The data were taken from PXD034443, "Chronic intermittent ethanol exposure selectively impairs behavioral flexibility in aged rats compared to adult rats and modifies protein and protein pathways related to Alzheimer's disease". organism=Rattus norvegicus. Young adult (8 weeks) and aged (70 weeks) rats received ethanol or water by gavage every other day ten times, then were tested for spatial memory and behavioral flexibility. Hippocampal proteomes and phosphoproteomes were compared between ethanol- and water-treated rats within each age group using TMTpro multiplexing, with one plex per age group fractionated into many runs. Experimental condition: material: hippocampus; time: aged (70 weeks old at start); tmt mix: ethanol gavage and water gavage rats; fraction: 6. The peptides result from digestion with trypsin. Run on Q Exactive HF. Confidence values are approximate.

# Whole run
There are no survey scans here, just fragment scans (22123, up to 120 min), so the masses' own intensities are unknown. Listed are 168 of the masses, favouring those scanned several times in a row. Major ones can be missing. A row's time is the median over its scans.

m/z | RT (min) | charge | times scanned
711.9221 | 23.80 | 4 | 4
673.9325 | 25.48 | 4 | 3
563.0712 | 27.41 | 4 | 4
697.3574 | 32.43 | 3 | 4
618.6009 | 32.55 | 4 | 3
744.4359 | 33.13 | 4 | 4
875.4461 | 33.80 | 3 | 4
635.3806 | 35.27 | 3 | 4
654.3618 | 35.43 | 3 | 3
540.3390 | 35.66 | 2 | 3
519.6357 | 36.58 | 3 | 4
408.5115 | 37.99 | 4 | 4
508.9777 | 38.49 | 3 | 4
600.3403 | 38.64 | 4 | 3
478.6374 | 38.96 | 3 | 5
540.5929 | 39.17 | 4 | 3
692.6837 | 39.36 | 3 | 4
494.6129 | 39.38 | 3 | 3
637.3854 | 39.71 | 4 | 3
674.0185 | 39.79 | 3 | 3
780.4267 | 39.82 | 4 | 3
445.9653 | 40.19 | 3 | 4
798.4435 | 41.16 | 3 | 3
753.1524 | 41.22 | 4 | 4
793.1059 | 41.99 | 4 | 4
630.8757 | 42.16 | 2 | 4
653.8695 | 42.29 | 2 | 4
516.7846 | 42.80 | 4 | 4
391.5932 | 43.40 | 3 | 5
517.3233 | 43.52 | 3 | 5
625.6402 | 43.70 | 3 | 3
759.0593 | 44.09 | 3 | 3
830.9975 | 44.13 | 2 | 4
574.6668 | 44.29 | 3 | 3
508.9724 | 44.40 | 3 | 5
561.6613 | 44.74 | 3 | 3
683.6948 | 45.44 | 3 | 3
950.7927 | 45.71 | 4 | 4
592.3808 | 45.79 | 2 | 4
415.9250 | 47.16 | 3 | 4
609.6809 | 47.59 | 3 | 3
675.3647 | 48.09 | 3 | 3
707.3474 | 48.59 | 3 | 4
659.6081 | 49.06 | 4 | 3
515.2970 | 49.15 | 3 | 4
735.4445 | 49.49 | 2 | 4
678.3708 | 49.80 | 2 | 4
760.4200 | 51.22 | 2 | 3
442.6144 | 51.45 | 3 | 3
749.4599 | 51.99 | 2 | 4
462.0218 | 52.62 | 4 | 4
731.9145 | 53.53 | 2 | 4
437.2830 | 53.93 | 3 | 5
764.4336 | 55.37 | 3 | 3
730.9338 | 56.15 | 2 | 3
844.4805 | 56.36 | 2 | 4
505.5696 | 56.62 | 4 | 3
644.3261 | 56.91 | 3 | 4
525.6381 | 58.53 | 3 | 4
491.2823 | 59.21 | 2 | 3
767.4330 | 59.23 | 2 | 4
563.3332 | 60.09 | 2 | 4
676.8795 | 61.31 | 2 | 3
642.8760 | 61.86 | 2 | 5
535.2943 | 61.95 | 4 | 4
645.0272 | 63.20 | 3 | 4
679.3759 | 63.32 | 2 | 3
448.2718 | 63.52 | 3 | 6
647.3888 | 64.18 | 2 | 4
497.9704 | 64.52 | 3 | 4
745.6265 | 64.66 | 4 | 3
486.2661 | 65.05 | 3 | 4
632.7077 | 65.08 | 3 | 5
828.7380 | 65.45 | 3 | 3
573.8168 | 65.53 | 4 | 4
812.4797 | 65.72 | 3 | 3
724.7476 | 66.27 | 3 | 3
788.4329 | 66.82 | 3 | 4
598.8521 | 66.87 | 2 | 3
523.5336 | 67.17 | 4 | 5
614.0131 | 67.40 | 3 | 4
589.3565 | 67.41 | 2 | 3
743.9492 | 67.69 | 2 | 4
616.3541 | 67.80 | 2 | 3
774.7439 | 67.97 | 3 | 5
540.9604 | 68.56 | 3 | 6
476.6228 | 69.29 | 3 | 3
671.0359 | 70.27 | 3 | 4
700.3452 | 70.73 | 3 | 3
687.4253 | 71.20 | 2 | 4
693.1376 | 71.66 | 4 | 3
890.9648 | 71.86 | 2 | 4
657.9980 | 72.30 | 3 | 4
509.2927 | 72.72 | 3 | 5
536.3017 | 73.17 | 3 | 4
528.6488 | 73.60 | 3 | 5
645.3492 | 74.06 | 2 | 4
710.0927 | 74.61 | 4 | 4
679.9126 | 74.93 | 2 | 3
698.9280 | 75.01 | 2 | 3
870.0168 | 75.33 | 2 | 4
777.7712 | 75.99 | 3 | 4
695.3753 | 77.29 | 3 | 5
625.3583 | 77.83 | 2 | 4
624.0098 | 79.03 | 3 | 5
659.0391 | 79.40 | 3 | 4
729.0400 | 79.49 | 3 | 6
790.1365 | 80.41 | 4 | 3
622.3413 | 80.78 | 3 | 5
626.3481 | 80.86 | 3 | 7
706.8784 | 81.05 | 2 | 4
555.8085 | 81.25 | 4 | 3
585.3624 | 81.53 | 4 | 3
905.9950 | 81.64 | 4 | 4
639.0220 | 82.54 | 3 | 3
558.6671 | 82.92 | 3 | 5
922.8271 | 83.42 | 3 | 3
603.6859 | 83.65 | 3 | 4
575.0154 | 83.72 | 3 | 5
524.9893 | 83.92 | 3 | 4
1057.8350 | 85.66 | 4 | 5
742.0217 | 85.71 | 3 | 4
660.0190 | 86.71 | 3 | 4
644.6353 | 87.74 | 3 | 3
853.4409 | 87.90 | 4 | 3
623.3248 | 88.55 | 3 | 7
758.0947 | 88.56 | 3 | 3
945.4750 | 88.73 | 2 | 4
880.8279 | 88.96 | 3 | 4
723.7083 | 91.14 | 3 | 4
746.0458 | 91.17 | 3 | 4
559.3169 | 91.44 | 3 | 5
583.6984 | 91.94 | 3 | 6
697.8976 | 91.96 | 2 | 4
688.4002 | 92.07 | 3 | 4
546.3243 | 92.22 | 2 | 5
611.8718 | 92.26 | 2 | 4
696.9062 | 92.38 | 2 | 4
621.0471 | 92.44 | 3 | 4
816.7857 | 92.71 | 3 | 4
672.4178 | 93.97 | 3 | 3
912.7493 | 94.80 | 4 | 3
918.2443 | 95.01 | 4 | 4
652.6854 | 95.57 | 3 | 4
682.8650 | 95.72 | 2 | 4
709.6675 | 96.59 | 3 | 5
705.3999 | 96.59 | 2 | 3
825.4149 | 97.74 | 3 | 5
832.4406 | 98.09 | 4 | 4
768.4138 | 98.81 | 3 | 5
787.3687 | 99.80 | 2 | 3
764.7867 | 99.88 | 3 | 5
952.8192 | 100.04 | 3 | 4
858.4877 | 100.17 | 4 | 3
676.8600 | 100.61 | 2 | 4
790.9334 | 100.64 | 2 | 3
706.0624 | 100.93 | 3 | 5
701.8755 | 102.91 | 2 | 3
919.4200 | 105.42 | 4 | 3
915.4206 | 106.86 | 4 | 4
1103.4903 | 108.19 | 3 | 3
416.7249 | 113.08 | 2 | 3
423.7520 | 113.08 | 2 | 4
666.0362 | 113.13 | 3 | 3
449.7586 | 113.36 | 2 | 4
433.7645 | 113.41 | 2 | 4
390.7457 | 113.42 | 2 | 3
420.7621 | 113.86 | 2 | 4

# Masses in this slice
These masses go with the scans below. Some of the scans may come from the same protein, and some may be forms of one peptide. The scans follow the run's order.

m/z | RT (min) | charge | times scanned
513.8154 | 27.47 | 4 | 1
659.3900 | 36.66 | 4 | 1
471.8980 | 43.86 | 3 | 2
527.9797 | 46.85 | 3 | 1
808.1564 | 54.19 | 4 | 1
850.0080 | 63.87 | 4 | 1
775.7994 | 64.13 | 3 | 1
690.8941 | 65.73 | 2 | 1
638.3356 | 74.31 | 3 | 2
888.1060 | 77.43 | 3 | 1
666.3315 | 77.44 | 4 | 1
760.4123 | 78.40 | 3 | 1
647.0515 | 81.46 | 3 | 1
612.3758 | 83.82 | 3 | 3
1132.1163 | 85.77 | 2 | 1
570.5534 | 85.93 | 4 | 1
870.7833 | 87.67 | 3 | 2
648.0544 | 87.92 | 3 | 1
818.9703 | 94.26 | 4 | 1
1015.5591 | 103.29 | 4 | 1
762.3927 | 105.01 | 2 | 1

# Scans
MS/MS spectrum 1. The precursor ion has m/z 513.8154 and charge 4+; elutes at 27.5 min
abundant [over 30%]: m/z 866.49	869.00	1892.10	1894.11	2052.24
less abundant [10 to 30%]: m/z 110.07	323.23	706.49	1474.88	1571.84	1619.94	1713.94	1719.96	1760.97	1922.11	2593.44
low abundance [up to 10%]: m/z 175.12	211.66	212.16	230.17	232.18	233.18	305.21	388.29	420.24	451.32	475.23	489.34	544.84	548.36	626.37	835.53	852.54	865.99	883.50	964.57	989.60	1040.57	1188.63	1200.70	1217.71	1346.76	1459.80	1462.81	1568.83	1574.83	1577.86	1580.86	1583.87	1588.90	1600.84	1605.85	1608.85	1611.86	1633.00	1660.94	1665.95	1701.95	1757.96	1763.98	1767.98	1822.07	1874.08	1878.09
Peptide call: (tmtpro)-DK(tmtpro)HVEEVRK(tmtpro), probability 0.90
Matched peaks: {"110.07": "immonium H", "305.21": "intact tag", "420.24": "b1", "451.32": "y1", "544.84": "b4++", "706.49": "y3", "835.53": "y4", "852.54": "b2", "964.57": "y5", "989.60": "b3", "1200.70": "y7", "1217.71": "b5", "1346.76": "b6", "1633.00": "y8", "2052.24": "precursor"}

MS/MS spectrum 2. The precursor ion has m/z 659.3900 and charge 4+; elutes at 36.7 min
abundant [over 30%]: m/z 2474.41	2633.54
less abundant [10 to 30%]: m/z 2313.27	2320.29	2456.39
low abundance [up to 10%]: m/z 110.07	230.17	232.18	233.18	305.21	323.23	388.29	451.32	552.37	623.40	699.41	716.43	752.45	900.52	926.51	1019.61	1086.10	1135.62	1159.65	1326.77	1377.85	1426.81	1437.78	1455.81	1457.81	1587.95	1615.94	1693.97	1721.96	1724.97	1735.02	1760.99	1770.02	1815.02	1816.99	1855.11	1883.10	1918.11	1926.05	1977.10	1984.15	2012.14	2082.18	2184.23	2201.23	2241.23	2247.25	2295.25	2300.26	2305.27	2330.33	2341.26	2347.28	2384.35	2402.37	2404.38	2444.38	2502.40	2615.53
Peptide call: (tmtpro)-SRPAPSPGK(tmtpro)EPGLEATK(tmtpro), probability 0.99
Matched peaks: {"305.21": "intact tag", "451.32": "y1", "552.37": "y2", "623.40": "y3", "699.41": "b4-NH3", "716.43": "b4", "752.45": "y4", "900.52": "b6", "1019.61": "y7", "1587.95": "a10", "1615.94": "b10", "1735.02": "y11", "1770.02": "b12", "1855.11": "a13", "1883.10": "b13", "1984.15": "a14", "2012.14": "b14", "2184.23": "b16"}

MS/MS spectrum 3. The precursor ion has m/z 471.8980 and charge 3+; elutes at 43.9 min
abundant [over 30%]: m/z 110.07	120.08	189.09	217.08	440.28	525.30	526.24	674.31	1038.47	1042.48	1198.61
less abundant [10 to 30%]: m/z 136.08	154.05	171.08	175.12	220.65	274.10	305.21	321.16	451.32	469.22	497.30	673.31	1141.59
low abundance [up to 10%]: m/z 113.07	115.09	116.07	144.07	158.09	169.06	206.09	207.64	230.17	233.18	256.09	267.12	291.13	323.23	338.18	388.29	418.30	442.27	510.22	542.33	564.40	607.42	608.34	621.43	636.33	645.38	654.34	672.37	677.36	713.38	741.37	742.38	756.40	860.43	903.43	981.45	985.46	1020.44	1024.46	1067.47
Peptide call: (tmtpro)-SEGYFGMYR, probability 0.98
Matched peaks: {"120.08": "immonium F", "136.08": "immonium Y", "158.09": "y1-NH3", "175.12": "y1", "305.21": "intact tag", "321.16": "y2-NH3", "338.18": "y2", "469.22": "y3", "526.24": "y4", "673.31": "y5", "713.38": "a4", "741.37": "b4"}

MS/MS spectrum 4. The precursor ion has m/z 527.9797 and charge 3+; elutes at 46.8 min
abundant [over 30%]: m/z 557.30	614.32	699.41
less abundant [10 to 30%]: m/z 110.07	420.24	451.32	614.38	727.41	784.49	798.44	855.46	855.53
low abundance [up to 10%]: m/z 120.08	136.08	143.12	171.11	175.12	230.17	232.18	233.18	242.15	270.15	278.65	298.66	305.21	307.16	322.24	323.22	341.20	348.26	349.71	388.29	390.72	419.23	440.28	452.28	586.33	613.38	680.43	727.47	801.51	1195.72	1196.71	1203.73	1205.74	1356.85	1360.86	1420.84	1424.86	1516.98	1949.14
Peptide call: (tmtpro)-N(deam)HGIAGLYK(tmtpro), probability 0.99
Matched peaks: {"110.07": "immonium H", "136.08": "immonium Y", "143.12": "internal GI-CO", "171.11": "internal GI", "242.15": "internal GIA", "270.15": "b2-H2O++", "298.66": "b3-H2O++", "305.21": "intact tag", "390.72": "b5-H2O++", "419.23": "b6-H2O++", "420.24": "b1", "451.32": "y1", "557.30": "b2", "586.33": "a3", "614.32": "b3", "614.38": "y2", "699.41": "a4", "727.41": "b4", "727.47": "y3", "784.49": "y4", "798.44": "b5", "855.46": "b6", "855.53": "y5"}

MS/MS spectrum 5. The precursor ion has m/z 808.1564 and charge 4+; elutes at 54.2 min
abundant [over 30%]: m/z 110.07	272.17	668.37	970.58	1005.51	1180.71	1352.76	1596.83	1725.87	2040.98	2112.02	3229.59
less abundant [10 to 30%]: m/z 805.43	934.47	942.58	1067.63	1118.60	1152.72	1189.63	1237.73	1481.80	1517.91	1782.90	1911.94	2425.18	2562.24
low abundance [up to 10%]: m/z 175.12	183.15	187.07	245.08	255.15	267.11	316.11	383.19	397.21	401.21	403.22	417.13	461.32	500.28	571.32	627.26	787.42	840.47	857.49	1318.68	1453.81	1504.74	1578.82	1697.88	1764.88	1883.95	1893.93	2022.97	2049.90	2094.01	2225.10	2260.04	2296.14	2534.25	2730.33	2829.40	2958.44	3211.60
Peptide call: (tmtpro)-RPGGAGGLPIGDEDEGEEALAEHPAVEPR, probability 0.99
Matched peaks: {"110.07": "immonium H", "175.12": "y1", "187.07": "internal EG", "245.08": "internal DE", "255.15": "y2-NH3", "267.11": "internal EH", "272.17": "y2", "316.11": "internal EGE", "383.19": "internal PIGD", "397.21": "internal PAVE", "401.21": "y3", "403.22": "y7++", "417.13": "internal GDED", "461.32": "b1", "500.28": "y4", "571.32": "y5", "627.26": "internal PIGDED", "668.37": "y6", "787.42": "y7-H2O", "805.43": "y7", "840.47": "b7-NH3", "857.49": "b7", "934.47": "y8", "942.58": "a8", "970.58": "b8", "1005.51": "y9", "1067.63": "b9", "1118.60": "y10", "1152.72": "a10", "1180.71": "b10", "1189.63": "y11", "1237.73": "b11", "1318.68": "y12", "1352.76": "b12", "1453.81": "a13", "1481.80": "b13", "1504.74": "y14", "1578.82": "b14-H2O", "1596.83": "b14", "1697.88": "a15", "1725.87": "b15", "1764.88": "b16-H2O", "1782.90": "b16", "1883.95": "a17", "1893.93": "b17-H2O", "1911.94": "b17", "2022.97": "b18-H2O", "2040.98": "b18", "2049.90": "y19", "2094.01": "b19-H2O", "2112.02": "b19", "2225.10": "b20", "2260.04": "y21", "2296.14": "b21", "2425.18": "b22", "2534.25": "a23", "2562.24": "b23", "2730.33": "b25", "2829.40": "b26", "2958.44": "b27", "3229.59": "precursor"}

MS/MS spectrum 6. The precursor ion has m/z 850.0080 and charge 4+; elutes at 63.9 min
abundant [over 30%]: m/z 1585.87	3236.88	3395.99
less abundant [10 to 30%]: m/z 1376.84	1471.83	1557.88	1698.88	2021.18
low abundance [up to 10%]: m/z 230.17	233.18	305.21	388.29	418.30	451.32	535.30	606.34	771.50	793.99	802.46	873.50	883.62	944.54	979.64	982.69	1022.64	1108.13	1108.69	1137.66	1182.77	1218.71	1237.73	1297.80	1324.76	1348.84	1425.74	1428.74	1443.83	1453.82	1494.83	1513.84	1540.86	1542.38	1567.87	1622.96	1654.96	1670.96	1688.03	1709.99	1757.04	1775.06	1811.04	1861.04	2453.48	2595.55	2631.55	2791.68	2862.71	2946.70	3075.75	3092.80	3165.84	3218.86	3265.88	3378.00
Peptide call: (tmtpro)-TEAPVAAK(tmtpro)PLTSPLDDAEVK(tmtpro)K(tmtpro), probability 0.99
Matched peaks: {"305.21": "intact tag", "451.32": "y1", "535.30": "b2", "606.34": "b3", "771.50": "internal PVAAK(tmtpro)", "793.99": "b10++", "802.46": "b5", "873.50": "b6", "883.62": "y2", "944.54": "b7", "982.69": "y3", "1108.13": "b16++", "1182.77": "y5", "1297.80": "y6", "1348.84": "a8", "1376.84": "b8", "1622.96": "y9", "1688.03": "b11", "1709.99": "y10", "1757.04": "b12-H2O", "1775.06": "b12", "1811.04": "y11", "2021.18": "y13", "2453.48": "y14", "2595.55": "y16", "2791.68": "y18", "2862.71": "y19", "2946.70": "b20"}

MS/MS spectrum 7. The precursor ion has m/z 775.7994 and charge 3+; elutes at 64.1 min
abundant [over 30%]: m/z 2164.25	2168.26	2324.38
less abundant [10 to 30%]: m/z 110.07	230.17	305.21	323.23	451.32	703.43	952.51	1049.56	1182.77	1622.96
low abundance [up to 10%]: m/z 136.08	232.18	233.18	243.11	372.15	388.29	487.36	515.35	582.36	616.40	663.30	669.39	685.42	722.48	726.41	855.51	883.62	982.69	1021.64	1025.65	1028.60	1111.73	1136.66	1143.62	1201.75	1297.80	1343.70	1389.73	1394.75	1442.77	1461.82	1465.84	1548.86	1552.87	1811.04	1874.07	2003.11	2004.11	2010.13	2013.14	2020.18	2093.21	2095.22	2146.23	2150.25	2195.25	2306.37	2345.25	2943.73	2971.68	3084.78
Against scan 6, the neutral mass is about 1071.63 Da lighter. Shared peaks include that scan's y1, y2, y3, y5, y6, y9 and y11. Shifted by that mass: scan 6's b11 to 616.40 (b3 here), b12 to 703.43 (b4 here).
Peptide call: (tmtpro)-PLTSPLDDAEVK(tmtpro)K(tmtpro), probability 0.99
Matched peaks: {"305.21": "intact tag", "451.32": "y1", "487.36": "a2", "515.35": "b2", "616.40": "b3", "685.42": "b4-H2O", "703.43": "b4", "883.62": "y2", "982.69": "y3", "1028.60": "b7", "1111.73": "y4", "1143.62": "b8", "1182.77": "y5", "1297.80": "y6", "1343.70": "b10", "1442.77": "b11", "1622.96": "y9", "1811.04": "y11"}

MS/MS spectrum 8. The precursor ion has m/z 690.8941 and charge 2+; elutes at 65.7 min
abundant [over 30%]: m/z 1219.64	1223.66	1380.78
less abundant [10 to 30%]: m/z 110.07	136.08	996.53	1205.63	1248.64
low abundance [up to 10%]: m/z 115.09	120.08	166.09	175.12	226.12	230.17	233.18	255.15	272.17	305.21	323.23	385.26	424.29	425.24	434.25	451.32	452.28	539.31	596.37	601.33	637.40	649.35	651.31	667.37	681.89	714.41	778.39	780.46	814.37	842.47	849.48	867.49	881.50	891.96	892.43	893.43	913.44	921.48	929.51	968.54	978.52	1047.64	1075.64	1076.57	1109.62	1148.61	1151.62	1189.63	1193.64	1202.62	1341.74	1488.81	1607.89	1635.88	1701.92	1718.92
Peptide call: (tmtpro)-FSQLSELPR, probability 0.99
Matched peaks: {"120.08": "immonium F", "175.12": "y1", "255.15": "y2-NH3", "272.17": "y2", "305.21": "intact tag", "385.26": "y3", "424.29": "a1", "452.28": "b1", "539.31": "b2", "601.33": "y5", "667.37": "b3", "681.89": "precursor-H2O++", "714.41": "y6", "780.46": "b4", "842.47": "y7", "849.48": "b5-H2O", "867.49": "b5", "929.51": "y8", "968.54": "a6", "978.52": "b6-H2O", "996.53": "b6", "1109.62": "b7", "1380.78": "precursor"}

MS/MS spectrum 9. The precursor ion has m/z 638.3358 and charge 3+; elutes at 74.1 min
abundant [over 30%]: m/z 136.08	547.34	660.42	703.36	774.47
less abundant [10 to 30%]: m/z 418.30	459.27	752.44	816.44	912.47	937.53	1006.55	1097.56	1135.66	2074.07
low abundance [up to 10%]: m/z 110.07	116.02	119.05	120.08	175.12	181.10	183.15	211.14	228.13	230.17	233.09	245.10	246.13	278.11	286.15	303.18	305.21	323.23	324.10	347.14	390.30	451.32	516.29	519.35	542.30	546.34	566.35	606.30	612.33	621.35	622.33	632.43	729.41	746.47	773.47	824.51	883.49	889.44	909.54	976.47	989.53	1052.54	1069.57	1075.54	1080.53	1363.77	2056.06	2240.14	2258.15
Peptide call: (tmtpro)-LELNYC(cam)IPM(ox)GVQR, probability 0.99
Matched peaks: {"136.08": "immonium Y", "175.12": "y1", "183.15": "internal IP-CO", "211.14": "internal IP", "228.13": "internal LN", "245.10": "internal PM(ox)", "278.11": "internal NY", "286.15": "y2-NH3", "303.18": "y2", "305.21": "intact tag", "324.10": "internal YC(cam)", "390.30": "a1", "418.30": "b1", "459.27": "y4", "519.35": "a2", "542.30": "y5-CH4SO", "547.34": "b2", "606.30": "y5", "632.43": "a3", "660.42": "b3", "703.36": "y6", "746.47": "a4", "752.44": "y7-CH4SO", "774.47": "b4", "816.44": "y7", "909.54": "a5", "912.47": "y8-CH4SO", "937.53": "b5", "976.47": "y8", "1069.57": "a6", "1075.54": "y9-CH4SO", "1080.53": "b6-NH3", "1097.56": "b6"}

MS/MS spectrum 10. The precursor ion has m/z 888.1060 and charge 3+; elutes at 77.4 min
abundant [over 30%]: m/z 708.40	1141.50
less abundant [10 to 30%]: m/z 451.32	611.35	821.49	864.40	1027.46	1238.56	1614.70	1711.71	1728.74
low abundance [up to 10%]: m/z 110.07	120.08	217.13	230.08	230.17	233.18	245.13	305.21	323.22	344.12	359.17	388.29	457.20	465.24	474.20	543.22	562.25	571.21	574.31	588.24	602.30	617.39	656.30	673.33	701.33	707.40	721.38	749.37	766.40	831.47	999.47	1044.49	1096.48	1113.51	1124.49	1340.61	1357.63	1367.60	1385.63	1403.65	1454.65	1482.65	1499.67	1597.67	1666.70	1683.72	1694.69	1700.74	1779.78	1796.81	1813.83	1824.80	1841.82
Peptide call: (tmtpro)-C(cam)HFDYNPFNDNLIPC(cam)K(tmtpro), probability 0.99
Matched peaks: {"110.07": "immonium H", "120.08": "immonium F", "217.13": "internal PF-CO", "230.08": "internal ND", "245.13": "internal PF", "305.21": "intact tag", "344.12": "internal NDN", "359.17": "internal NPF", "451.32": "y1", "457.20": "internal NDNL", "465.24": "b1", "474.20": "internal PFND", "562.25": "b6-H2O++", "574.31": "a2", "588.24": "internal PFNDN", "602.30": "b2", "611.35": "y2", "701.33": "internal PFNDNL", "708.40": "y3", "721.38": "a3", "749.37": "b3", "821.49": "y4", "864.40": "b4", "999.47": "a5", "1027.46": "b5", "1113.51": "a6", "1124.49": "b6-NH3", "1141.50": "b6", "1238.56": "b7", "1357.63": "a8", "1385.63": "b8", "1482.65": "b9-NH3", "1499.67": "b9", "1597.67": "b10-NH3", "1614.70": "b10", "1700.74": "a11", "1711.71": "b11-NH3", "1728.74": "b11", "1813.83": "a12", "1824.80": "b12-NH3", "1841.82": "b12"}

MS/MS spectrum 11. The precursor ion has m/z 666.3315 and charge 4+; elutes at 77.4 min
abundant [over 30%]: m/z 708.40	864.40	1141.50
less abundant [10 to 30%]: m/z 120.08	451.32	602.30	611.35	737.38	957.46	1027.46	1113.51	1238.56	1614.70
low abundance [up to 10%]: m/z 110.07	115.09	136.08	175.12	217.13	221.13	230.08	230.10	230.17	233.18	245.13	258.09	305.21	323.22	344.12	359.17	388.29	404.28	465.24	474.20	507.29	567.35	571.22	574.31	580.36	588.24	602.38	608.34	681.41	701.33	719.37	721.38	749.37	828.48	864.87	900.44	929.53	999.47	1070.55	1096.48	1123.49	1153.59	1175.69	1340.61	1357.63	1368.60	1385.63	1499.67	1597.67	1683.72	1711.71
Same neutral mass as scan 10, in a different charge state and at about the same time. Shared peaks include scan 10's b6, b7, b8, b9, b10, y1, y2 and y3.
Peptide call: (tmtpro)-C(cam)HFDYNPFNDNLIPC(cam)K(tmtpro), probability 0.99
Matched peaks: {"110.07": "immonium H", "120.08": "immonium F", "136.08": "immonium Y", "217.13": "internal PF-CO", "230.08": "internal ND", "230.10": "internal PC(cam)-CO", "245.13": "internal PF", "258.09": "internal PC(cam)", "305.21": "intact tag", "344.12": "internal NDN", "359.17": "internal NPF", "451.32": "y1", "465.24": "b1", "474.20": "internal PFND", "574.31": "a2", "588.24": "internal PFNDN", "602.30": "b2", "611.35": "y2", "701.33": "internal PFNDNL", "708.40": "y3", "721.38": "a3", "749.37": "b3", "864.40": "b4", "864.87": "b11++", "957.46": "y13++", "999.47": "a5", "1027.46": "b5", "1113.51": "a6", "1123.49": "b6-H2O", "1141.50": "b6", "1238.56": "b7", "1357.63": "a8", "1368.60": "b8-NH3", "1385.63": "b8", "1499.67": "b9", "1597.67": "b10-NH3", "1614.70": "b10", "1711.71": "b11-NH3"}

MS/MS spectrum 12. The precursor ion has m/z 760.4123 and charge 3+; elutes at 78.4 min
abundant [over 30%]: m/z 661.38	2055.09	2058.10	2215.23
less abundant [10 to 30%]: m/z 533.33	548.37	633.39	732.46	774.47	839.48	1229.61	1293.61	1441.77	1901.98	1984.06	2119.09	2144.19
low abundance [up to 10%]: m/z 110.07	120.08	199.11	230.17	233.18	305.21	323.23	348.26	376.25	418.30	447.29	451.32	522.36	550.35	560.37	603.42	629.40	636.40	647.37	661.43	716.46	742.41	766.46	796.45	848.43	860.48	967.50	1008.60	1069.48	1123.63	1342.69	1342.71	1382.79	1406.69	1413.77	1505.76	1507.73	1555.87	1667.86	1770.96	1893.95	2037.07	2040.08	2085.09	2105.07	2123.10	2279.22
Peptide call: (tmtpro)-GM(ox)NTLVGYDLVPEPK(tmtpro) with a sodium ion in place of a proton (+21.982 Da) (unlocalised), probability 0.40 or anything else, probability 0.60
Matched peaks: {"305.21": "intact tag", "451.32": "y1", "548.37": "y2", "774.47": "y4", "1123.63": "y7", "1229.61": "b9-CH4SO", "1293.61": "b9", "1342.69": "b10-CH4SO", "1406.69": "b10", "1441.77": "b11-CH4SO", "1505.76": "b11", "1555.87": "y11", "1667.86": "b13-CH4SO", "1770.96": "y13", "2279.22": "precursor"}

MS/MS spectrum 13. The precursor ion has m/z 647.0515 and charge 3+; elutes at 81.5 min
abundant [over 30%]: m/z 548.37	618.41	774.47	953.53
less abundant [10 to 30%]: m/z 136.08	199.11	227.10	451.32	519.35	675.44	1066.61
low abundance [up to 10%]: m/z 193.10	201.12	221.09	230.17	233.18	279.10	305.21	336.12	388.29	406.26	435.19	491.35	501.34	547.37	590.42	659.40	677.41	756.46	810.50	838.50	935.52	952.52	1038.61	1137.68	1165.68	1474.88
Peptide call: (tmtpro)-TLVGYDLVPEPK(tmtpro), probability 0.99
Matched peaks: {"136.08": "immonium Y", "193.10": "internal GY-CO", "199.11": "internal PE-CO", "221.09": "internal GY", "227.10": "internal PE", "279.10": "internal YD", "305.21": "intact tag", "336.12": "internal GYD", "406.26": "b1", "435.19": "internal VGYD", "451.32": "y1", "491.35": "a2", "501.34": "b2-H2O", "519.35": "b2", "548.37": "y2", "590.42": "a3", "618.41": "b3", "659.40": "y3-H2O", "675.44": "b4", "677.41": "y3", "756.46": "y4-H2O", "774.47": "y4", "810.50": "a5", "838.50": "b5", "935.52": "b6-H2O", "953.53": "b6", "1038.61": "a7", "1066.61": "b7", "1137.68": "a8", "1165.68": "b8"}

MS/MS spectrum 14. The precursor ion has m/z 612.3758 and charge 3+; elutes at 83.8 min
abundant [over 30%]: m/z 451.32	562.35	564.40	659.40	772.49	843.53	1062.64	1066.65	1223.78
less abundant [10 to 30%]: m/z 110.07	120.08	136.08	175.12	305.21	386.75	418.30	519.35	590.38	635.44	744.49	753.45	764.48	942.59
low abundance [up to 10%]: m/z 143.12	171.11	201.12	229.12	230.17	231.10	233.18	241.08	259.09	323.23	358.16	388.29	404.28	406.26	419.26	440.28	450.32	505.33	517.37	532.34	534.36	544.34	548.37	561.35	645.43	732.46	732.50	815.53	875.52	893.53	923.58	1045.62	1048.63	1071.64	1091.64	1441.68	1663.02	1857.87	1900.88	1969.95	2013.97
Peptide call: (tmtpro)-LSGPLAVEEALK(tmtpro), probability 0.99
Matched peaks: {"143.12": "internal AV-CO", "171.11": "internal AV", "201.12": "internal VE-CO", "229.12": "internal VE", "231.10": "internal EE-CO", "241.08": "internal EE-H2O", "259.09": "internal EE", "305.21": "intact tag", "358.16": "internal VEE", "418.30": "b1", "451.32": "y1", "505.33": "b2", "534.36": "a3", "544.34": "b3-H2O", "562.35": "b3", "564.40": "y2", "635.44": "y3", "659.40": "b4", "744.49": "a5", "764.48": "y4", "772.49": "b5", "815.53": "a6", "843.53": "b6", "875.52": "y5-H2O", "893.53": "y5", "942.59": "b7", "1045.62": "y7-H2O", "1071.64": "b8"}

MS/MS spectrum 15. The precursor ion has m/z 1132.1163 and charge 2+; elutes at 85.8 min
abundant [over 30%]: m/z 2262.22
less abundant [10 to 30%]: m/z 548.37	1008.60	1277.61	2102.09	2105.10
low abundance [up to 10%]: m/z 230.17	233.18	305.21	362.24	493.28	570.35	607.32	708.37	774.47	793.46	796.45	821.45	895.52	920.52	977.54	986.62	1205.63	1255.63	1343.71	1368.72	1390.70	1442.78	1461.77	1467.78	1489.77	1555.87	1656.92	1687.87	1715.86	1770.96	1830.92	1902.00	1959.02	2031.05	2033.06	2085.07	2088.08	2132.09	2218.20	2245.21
Compared with scan 13, this peptide measures about 324.09 Da heavier. The peaks in common include that scan's y2 and y4. Shifted by that mass: that scan's b6 to 1277.61 (b9 here), b7 to 1390.70 (b10 here), b8 to 1489.77 (b11 here).
Peptide call: (tmtpro)-GMNTLVGYDLVPEPK(tmtpro) with a sodium ion in place of a proton (+21.982 Da); the site is not settled, probability 0.90
Matched peaks: {"305.21": "intact tag", "362.24": "b1", "493.28": "b2", "548.37": "y2", "607.32": "b3", "708.37": "b4", "774.47": "y4", "793.46": "a5", "821.45": "b5", "920.52": "b6", "977.54": "b7", "986.62": "y6", "1277.61": "b9", "1343.71": "y9", "1390.70": "b10", "1442.78": "y10", "1461.77": "a11", "1489.77": "b11", "1555.87": "y11", "1656.92": "y12", "1687.87": "a13", "1715.86": "b13", "1770.96": "y13", "1902.00": "y14"}

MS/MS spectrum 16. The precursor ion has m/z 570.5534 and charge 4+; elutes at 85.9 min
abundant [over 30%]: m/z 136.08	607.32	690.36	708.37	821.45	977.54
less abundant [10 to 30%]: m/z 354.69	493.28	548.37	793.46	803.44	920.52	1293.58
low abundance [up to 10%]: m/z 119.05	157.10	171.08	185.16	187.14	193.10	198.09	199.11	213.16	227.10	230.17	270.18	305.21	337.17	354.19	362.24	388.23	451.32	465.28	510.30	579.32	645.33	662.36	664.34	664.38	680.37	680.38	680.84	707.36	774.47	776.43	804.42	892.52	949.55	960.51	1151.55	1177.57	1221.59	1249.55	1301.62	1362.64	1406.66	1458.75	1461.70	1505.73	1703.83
Compared with scan 15, this peptide measures about 15.97 Da heavier. Shared peaks include that scan's b2, b3, b4, b5, b6, b7, y2 and y4. Moved by the same mass: scan 15's b9 to 1293.58, b10 to 1406.66, b11 to 1505.73, y10 to 1458.75.
Peptide call: (tmtpro)-GMNTLVGYDLVPEPK(tmtpro) + a calcium ion in place of two protons (+37.947 Da) (site open), probability 0.90
Matched peaks: {"136.08": "immonium Y", "157.10": "internal VG", "185.16": "internal LV-CO", "199.11": "internal PE-CO", "213.16": "internal LV", "227.10": "internal PE", "270.18": "internal LVG", "305.21": "intact tag", "362.24": "b1", "451.32": "y1", "465.28": "a2", "493.28": "b2", "548.37": "y2", "579.32": "a3", "607.32": "b3", "680.37": "a4", "690.36": "b4-H2O", "708.37": "b4", "774.47": "y4", "793.46": "a5", "803.44": "b5-H2O", "804.42": "b5-NH3", "821.45": "b5", "892.52": "a6", "920.52": "b6", "949.55": "a7", "960.51": "b7-NH3", "977.54": "b7", "1293.58": "b9", "1406.66": "b10", "1458.75": "y10", "1505.73": "b11"}

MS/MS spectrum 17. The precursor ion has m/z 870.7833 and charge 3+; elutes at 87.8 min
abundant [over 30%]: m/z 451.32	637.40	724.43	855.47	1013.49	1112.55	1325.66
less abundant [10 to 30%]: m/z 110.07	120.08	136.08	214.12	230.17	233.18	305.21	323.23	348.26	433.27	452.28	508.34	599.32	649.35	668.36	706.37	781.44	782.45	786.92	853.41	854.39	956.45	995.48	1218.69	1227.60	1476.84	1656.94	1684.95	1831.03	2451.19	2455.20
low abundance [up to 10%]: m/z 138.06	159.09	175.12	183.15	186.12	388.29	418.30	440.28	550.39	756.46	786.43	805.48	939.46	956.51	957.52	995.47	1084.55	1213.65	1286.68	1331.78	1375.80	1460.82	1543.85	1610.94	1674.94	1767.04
Peptide call: (tmtpro)-QTDGYSGVNVTDLTMSWK(tmtpro), probability 0.99
Matched peaks: {"136.08": "immonium Y", "159.09": "immonium W", "186.12": "internal VN-CO", "214.12": "internal VN", "305.21": "intact tag", "433.27": "b1", "451.32": "y1", "637.40": "y2", "649.35": "b3", "706.37": "b4", "724.43": "y3", "855.47": "y4", "956.51": "y5", "995.48": "b7-H2O", "1013.49": "b7", "1084.55": "a8", "1112.55": "b8", "1325.66": "b10"}

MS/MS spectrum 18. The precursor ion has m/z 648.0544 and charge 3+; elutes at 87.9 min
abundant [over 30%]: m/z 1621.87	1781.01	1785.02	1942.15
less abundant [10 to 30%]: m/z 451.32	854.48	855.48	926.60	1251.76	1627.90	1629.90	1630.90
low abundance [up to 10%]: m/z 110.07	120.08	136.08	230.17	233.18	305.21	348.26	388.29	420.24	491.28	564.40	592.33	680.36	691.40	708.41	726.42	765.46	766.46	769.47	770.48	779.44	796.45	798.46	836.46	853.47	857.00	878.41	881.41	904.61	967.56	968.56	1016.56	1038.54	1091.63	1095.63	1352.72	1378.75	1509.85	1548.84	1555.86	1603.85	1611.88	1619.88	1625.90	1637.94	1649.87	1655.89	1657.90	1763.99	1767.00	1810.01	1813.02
Peptide call: (tmtpro)-GETVPLDVLQIK(tmtpro) + a sodium ion in place of a proton (+21.982 Da) (site open), probability 0.40 or anything else, probability 0.60
Matched peaks: {"305.21": "intact tag", "451.32": "y1", "491.28": "b2", "564.40": "y2", "592.33": "b3", "691.40": "b4", "904.61": "y5", "1038.54": "b7", "1251.76": "y8", "1378.75": "b10", "1942.15": "precursor"}

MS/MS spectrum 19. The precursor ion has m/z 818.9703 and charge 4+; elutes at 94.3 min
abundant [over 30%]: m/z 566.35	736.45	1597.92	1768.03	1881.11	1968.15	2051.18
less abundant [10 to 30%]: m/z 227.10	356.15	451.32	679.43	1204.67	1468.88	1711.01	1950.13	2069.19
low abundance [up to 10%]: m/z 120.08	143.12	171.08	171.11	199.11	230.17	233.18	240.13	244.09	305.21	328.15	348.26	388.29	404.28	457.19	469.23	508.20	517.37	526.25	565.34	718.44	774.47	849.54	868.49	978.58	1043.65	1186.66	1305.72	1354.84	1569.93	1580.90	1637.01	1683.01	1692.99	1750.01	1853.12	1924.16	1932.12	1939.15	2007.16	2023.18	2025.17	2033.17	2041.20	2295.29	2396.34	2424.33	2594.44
Peptide call: (tmtpro)-VIQELRPTLNELGISTPEELGLDK(tmtpro), probability 0.99
Matched peaks: {"143.12": "internal LG-CO", "171.11": "internal LG", "199.11": "internal PT", "227.10": "internal PE", "244.09": "internal NE", "305.21": "intact tag", "328.15": "internal TPE", "356.15": "internal PEE", "404.28": "b1", "451.32": "y1", "457.19": "internal TPEE", "469.23": "internal PEEL", "517.37": "b2", "526.25": "internal PEELG", "566.35": "y2", "679.43": "y3", "718.44": "y4-H2O", "736.45": "y4", "774.47": "b4", "849.54": "y5", "978.58": "y6", "1043.65": "b6", "1186.66": "y8-H2O", "1204.67": "y8", "1305.72": "y9", "1354.84": "b9", "1468.88": "b10", "1569.93": "a11", "1580.90": "b11-NH3", "1597.92": "b11", "1683.01": "a12", "1692.99": "b12-H2O", "1711.01": "b12", "1750.01": "b13-H2O", "1768.03": "b13", "1853.12": "a14", "1881.11": "b14", "1950.13": "b15-H2O", "1968.15": "b15", "2041.20": "a16", "2051.18": "b16-H2O", "2069.19": "b16", "2295.29": "b18", "2396.34": "a19", "2424.33": "b19", "2594.44": "b21"}

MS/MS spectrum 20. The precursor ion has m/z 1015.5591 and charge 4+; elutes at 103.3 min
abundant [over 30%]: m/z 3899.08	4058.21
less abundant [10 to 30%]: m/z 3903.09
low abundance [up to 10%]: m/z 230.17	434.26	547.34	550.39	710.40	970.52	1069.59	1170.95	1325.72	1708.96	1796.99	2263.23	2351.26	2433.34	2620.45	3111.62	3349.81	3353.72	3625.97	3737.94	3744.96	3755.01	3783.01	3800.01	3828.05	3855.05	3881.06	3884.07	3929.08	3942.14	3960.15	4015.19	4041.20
Peptide call: (tmtpro)-EIYPYVIQELRPTLNELGISTPEELGLDK(tmtpro)V plus a sodium ion in place of a proton (+21.982 Da), site not determined, probability 0.40 or anything else, probability 0.60
Matched peaks: {"434.26": "b1", "547.34": "b2", "550.39": "y2", "710.40": "b3", "970.52": "b5", "1069.59": "b6", "1325.72": "y9", "1708.96": "b11", "1796.99": "y14", "2263.23": "b16", "2351.26": "y19", "2433.34": "b18", "2620.45": "y21", "3111.62": "b24", "3349.81": "y27", "3625.97": "y29", "3942.14": "b29"}

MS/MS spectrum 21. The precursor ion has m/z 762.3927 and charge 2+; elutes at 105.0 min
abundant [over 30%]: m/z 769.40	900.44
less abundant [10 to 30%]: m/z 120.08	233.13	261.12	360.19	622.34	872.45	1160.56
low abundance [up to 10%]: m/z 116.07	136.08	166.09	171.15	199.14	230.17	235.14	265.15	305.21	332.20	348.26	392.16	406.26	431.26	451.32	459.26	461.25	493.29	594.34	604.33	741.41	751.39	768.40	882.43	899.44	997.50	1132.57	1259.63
Peptide call: (tmtpro)-TSEFMPYVVF, probability 0.99
Matched peaks: {"120.08": "immonium F", "136.08": "immonium Y", "166.09": "y1", "171.15": "internal VV-CO", "199.14": "internal VV", "233.13": "internal PY-CO", "261.12": "internal PY", "265.15": "y2", "305.21": "intact tag", "360.19": "internal PYV", "392.16": "internal MPY", "406.26": "b1", "459.26": "internal PYVV", "493.29": "b2", "594.34": "a3", "604.33": "b3-H2O", "622.34": "b3", "741.41": "a4", "751.39": "b4-H2O", "769.40": "b4", "872.45": "a5", "882.43": "b5-H2O", "900.44": "b5", "997.50": "b6", "1132.57": "a7", "1160.56": "b7", "1259.63": "b8"}

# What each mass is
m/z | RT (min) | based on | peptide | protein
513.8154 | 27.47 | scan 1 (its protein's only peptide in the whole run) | (tmtpro)-DK(tmtpro)HVEEVRK(tmtpro) | Stmn1 (rests on one peptide)
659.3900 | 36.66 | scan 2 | (tmtpro)-SRPAPSPGK(tmtpro)EPGLEATK(tmtpro) | Mical3
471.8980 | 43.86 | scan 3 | (tmtpro)-SEGYFGMYR | Slc25a22
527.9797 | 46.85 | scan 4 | (tmtpro)-N(deam)HGIAGLYK(tmtpro) | Slc25a22
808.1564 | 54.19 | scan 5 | (tmtpro)-RPGGAGGLPIGDEDEGEEALAEHPAVEPR | Ppp1r12c
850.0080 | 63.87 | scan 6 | (tmtpro)-TEAPVAAK(tmtpro)PLTSPLDDAEVK(tmtpro)K(tmtpro) | Vapb
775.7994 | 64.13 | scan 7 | (tmtpro)-PLTSPLDDAEVK(tmtpro)K(tmtpro) | Vapb
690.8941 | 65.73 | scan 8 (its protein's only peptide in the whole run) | (tmtpro)-FSQLSELPR | Arhgap32 (rests on one peptide)
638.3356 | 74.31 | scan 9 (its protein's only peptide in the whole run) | (tmtpro)-LELNYC(cam)IPM(ox)GVQR | Samm50 (rests on one peptide)
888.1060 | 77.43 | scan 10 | (tmtpro)-C(cam)HFDYNPFNDNLIPC(cam)K(tmtpro) | Pals2
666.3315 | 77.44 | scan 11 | (tmtpro)-C(cam)HFDYNPFNDNLIPC(cam)K(tmtpro) | Pals2
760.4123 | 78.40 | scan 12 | (tmtpro)-GM(ox)NTLVGYDLVPEPK(tmtpro) with a sodium ion in place of a proton (+21.982 Da) (unlocalised) (only a guess) | Cox5a, if the peptide is right
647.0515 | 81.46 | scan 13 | (tmtpro)-TLVGYDLVPEPK(tmtpro) | Cox5a
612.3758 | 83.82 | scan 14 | (tmtpro)-LSGPLAVEEALK(tmtpro) | Mical3
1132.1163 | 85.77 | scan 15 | (tmtpro)-GMNTLVGYDLVPEPK(tmtpro), carrying a sodium ion in place of a proton (+21.982 Da) at an undetermined site | Cox5a
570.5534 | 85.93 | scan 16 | (tmtpro)-GMNTLVGYDLVPEPK(tmtpro), carrying a calcium ion in place of two protons (+37.947 Da) at an undetermined site | Cox5a
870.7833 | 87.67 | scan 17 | (tmtpro)-QTDGYSGVNVTDLTMSWK(tmtpro) | Mical3
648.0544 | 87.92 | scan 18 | (tmtpro)-GETVPLDVLQIK(tmtpro) with a sodium ion in place of a proton (+21.982 Da); the site is not settled (only a guess) | Agk, if the peptide is right
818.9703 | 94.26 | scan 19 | (tmtpro)-VIQELRPTLNELGISTPEELGLDK(tmtpro) | Cox5a
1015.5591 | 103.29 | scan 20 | (tmtpro)-EIYPYVIQELRPTLNELGISTPEELGLDK(tmtpro)V with a sodium ion in place of a proton (+21.982 Da); the site is not settled (only a guess) | Cox5a, if the peptide is right
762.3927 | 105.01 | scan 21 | (tmtpro)-TSEFMPYVVF | Pals2

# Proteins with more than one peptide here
- Scans 2, 14 and 17: 3 peptides of F-actin monooxygenase (Mical3, A0A8I6A4K7). These scans cover residues 531-548, 1512-1523 and 1832-1848 of its 2200 residues.
- Scans 3 and 4: 2 peptides of Mitochondrial glutamate carrier 1 (Slc25a22, A0A0G2K5L2). These scans cover residues 59-67 and 180-188 of its 323 residues.
- Scans 6 and 7: 2 peptides of Vesicle-associated membrane protein-associated protein B (Vapb, Q9Z269). These scans cover residues 148-168 of its 243 residues.
- Scans 10, 11 and 21: 2 peptides of Protein associated with LIN7 2, MAGUK p55 family member (Pals2, B5DFE0). These scans cover residues 248-263 and 472-481 of its 566 residues.
- Scans 13, 15, 16 and 19: 3 peptides of Cytochrome c oxidase subunit 5A, mitochondrial (Cox5a, P11240). These scans cover residues 69-83 and 122-145 of its 146 residues. Scans 12 and 20 may belong here too.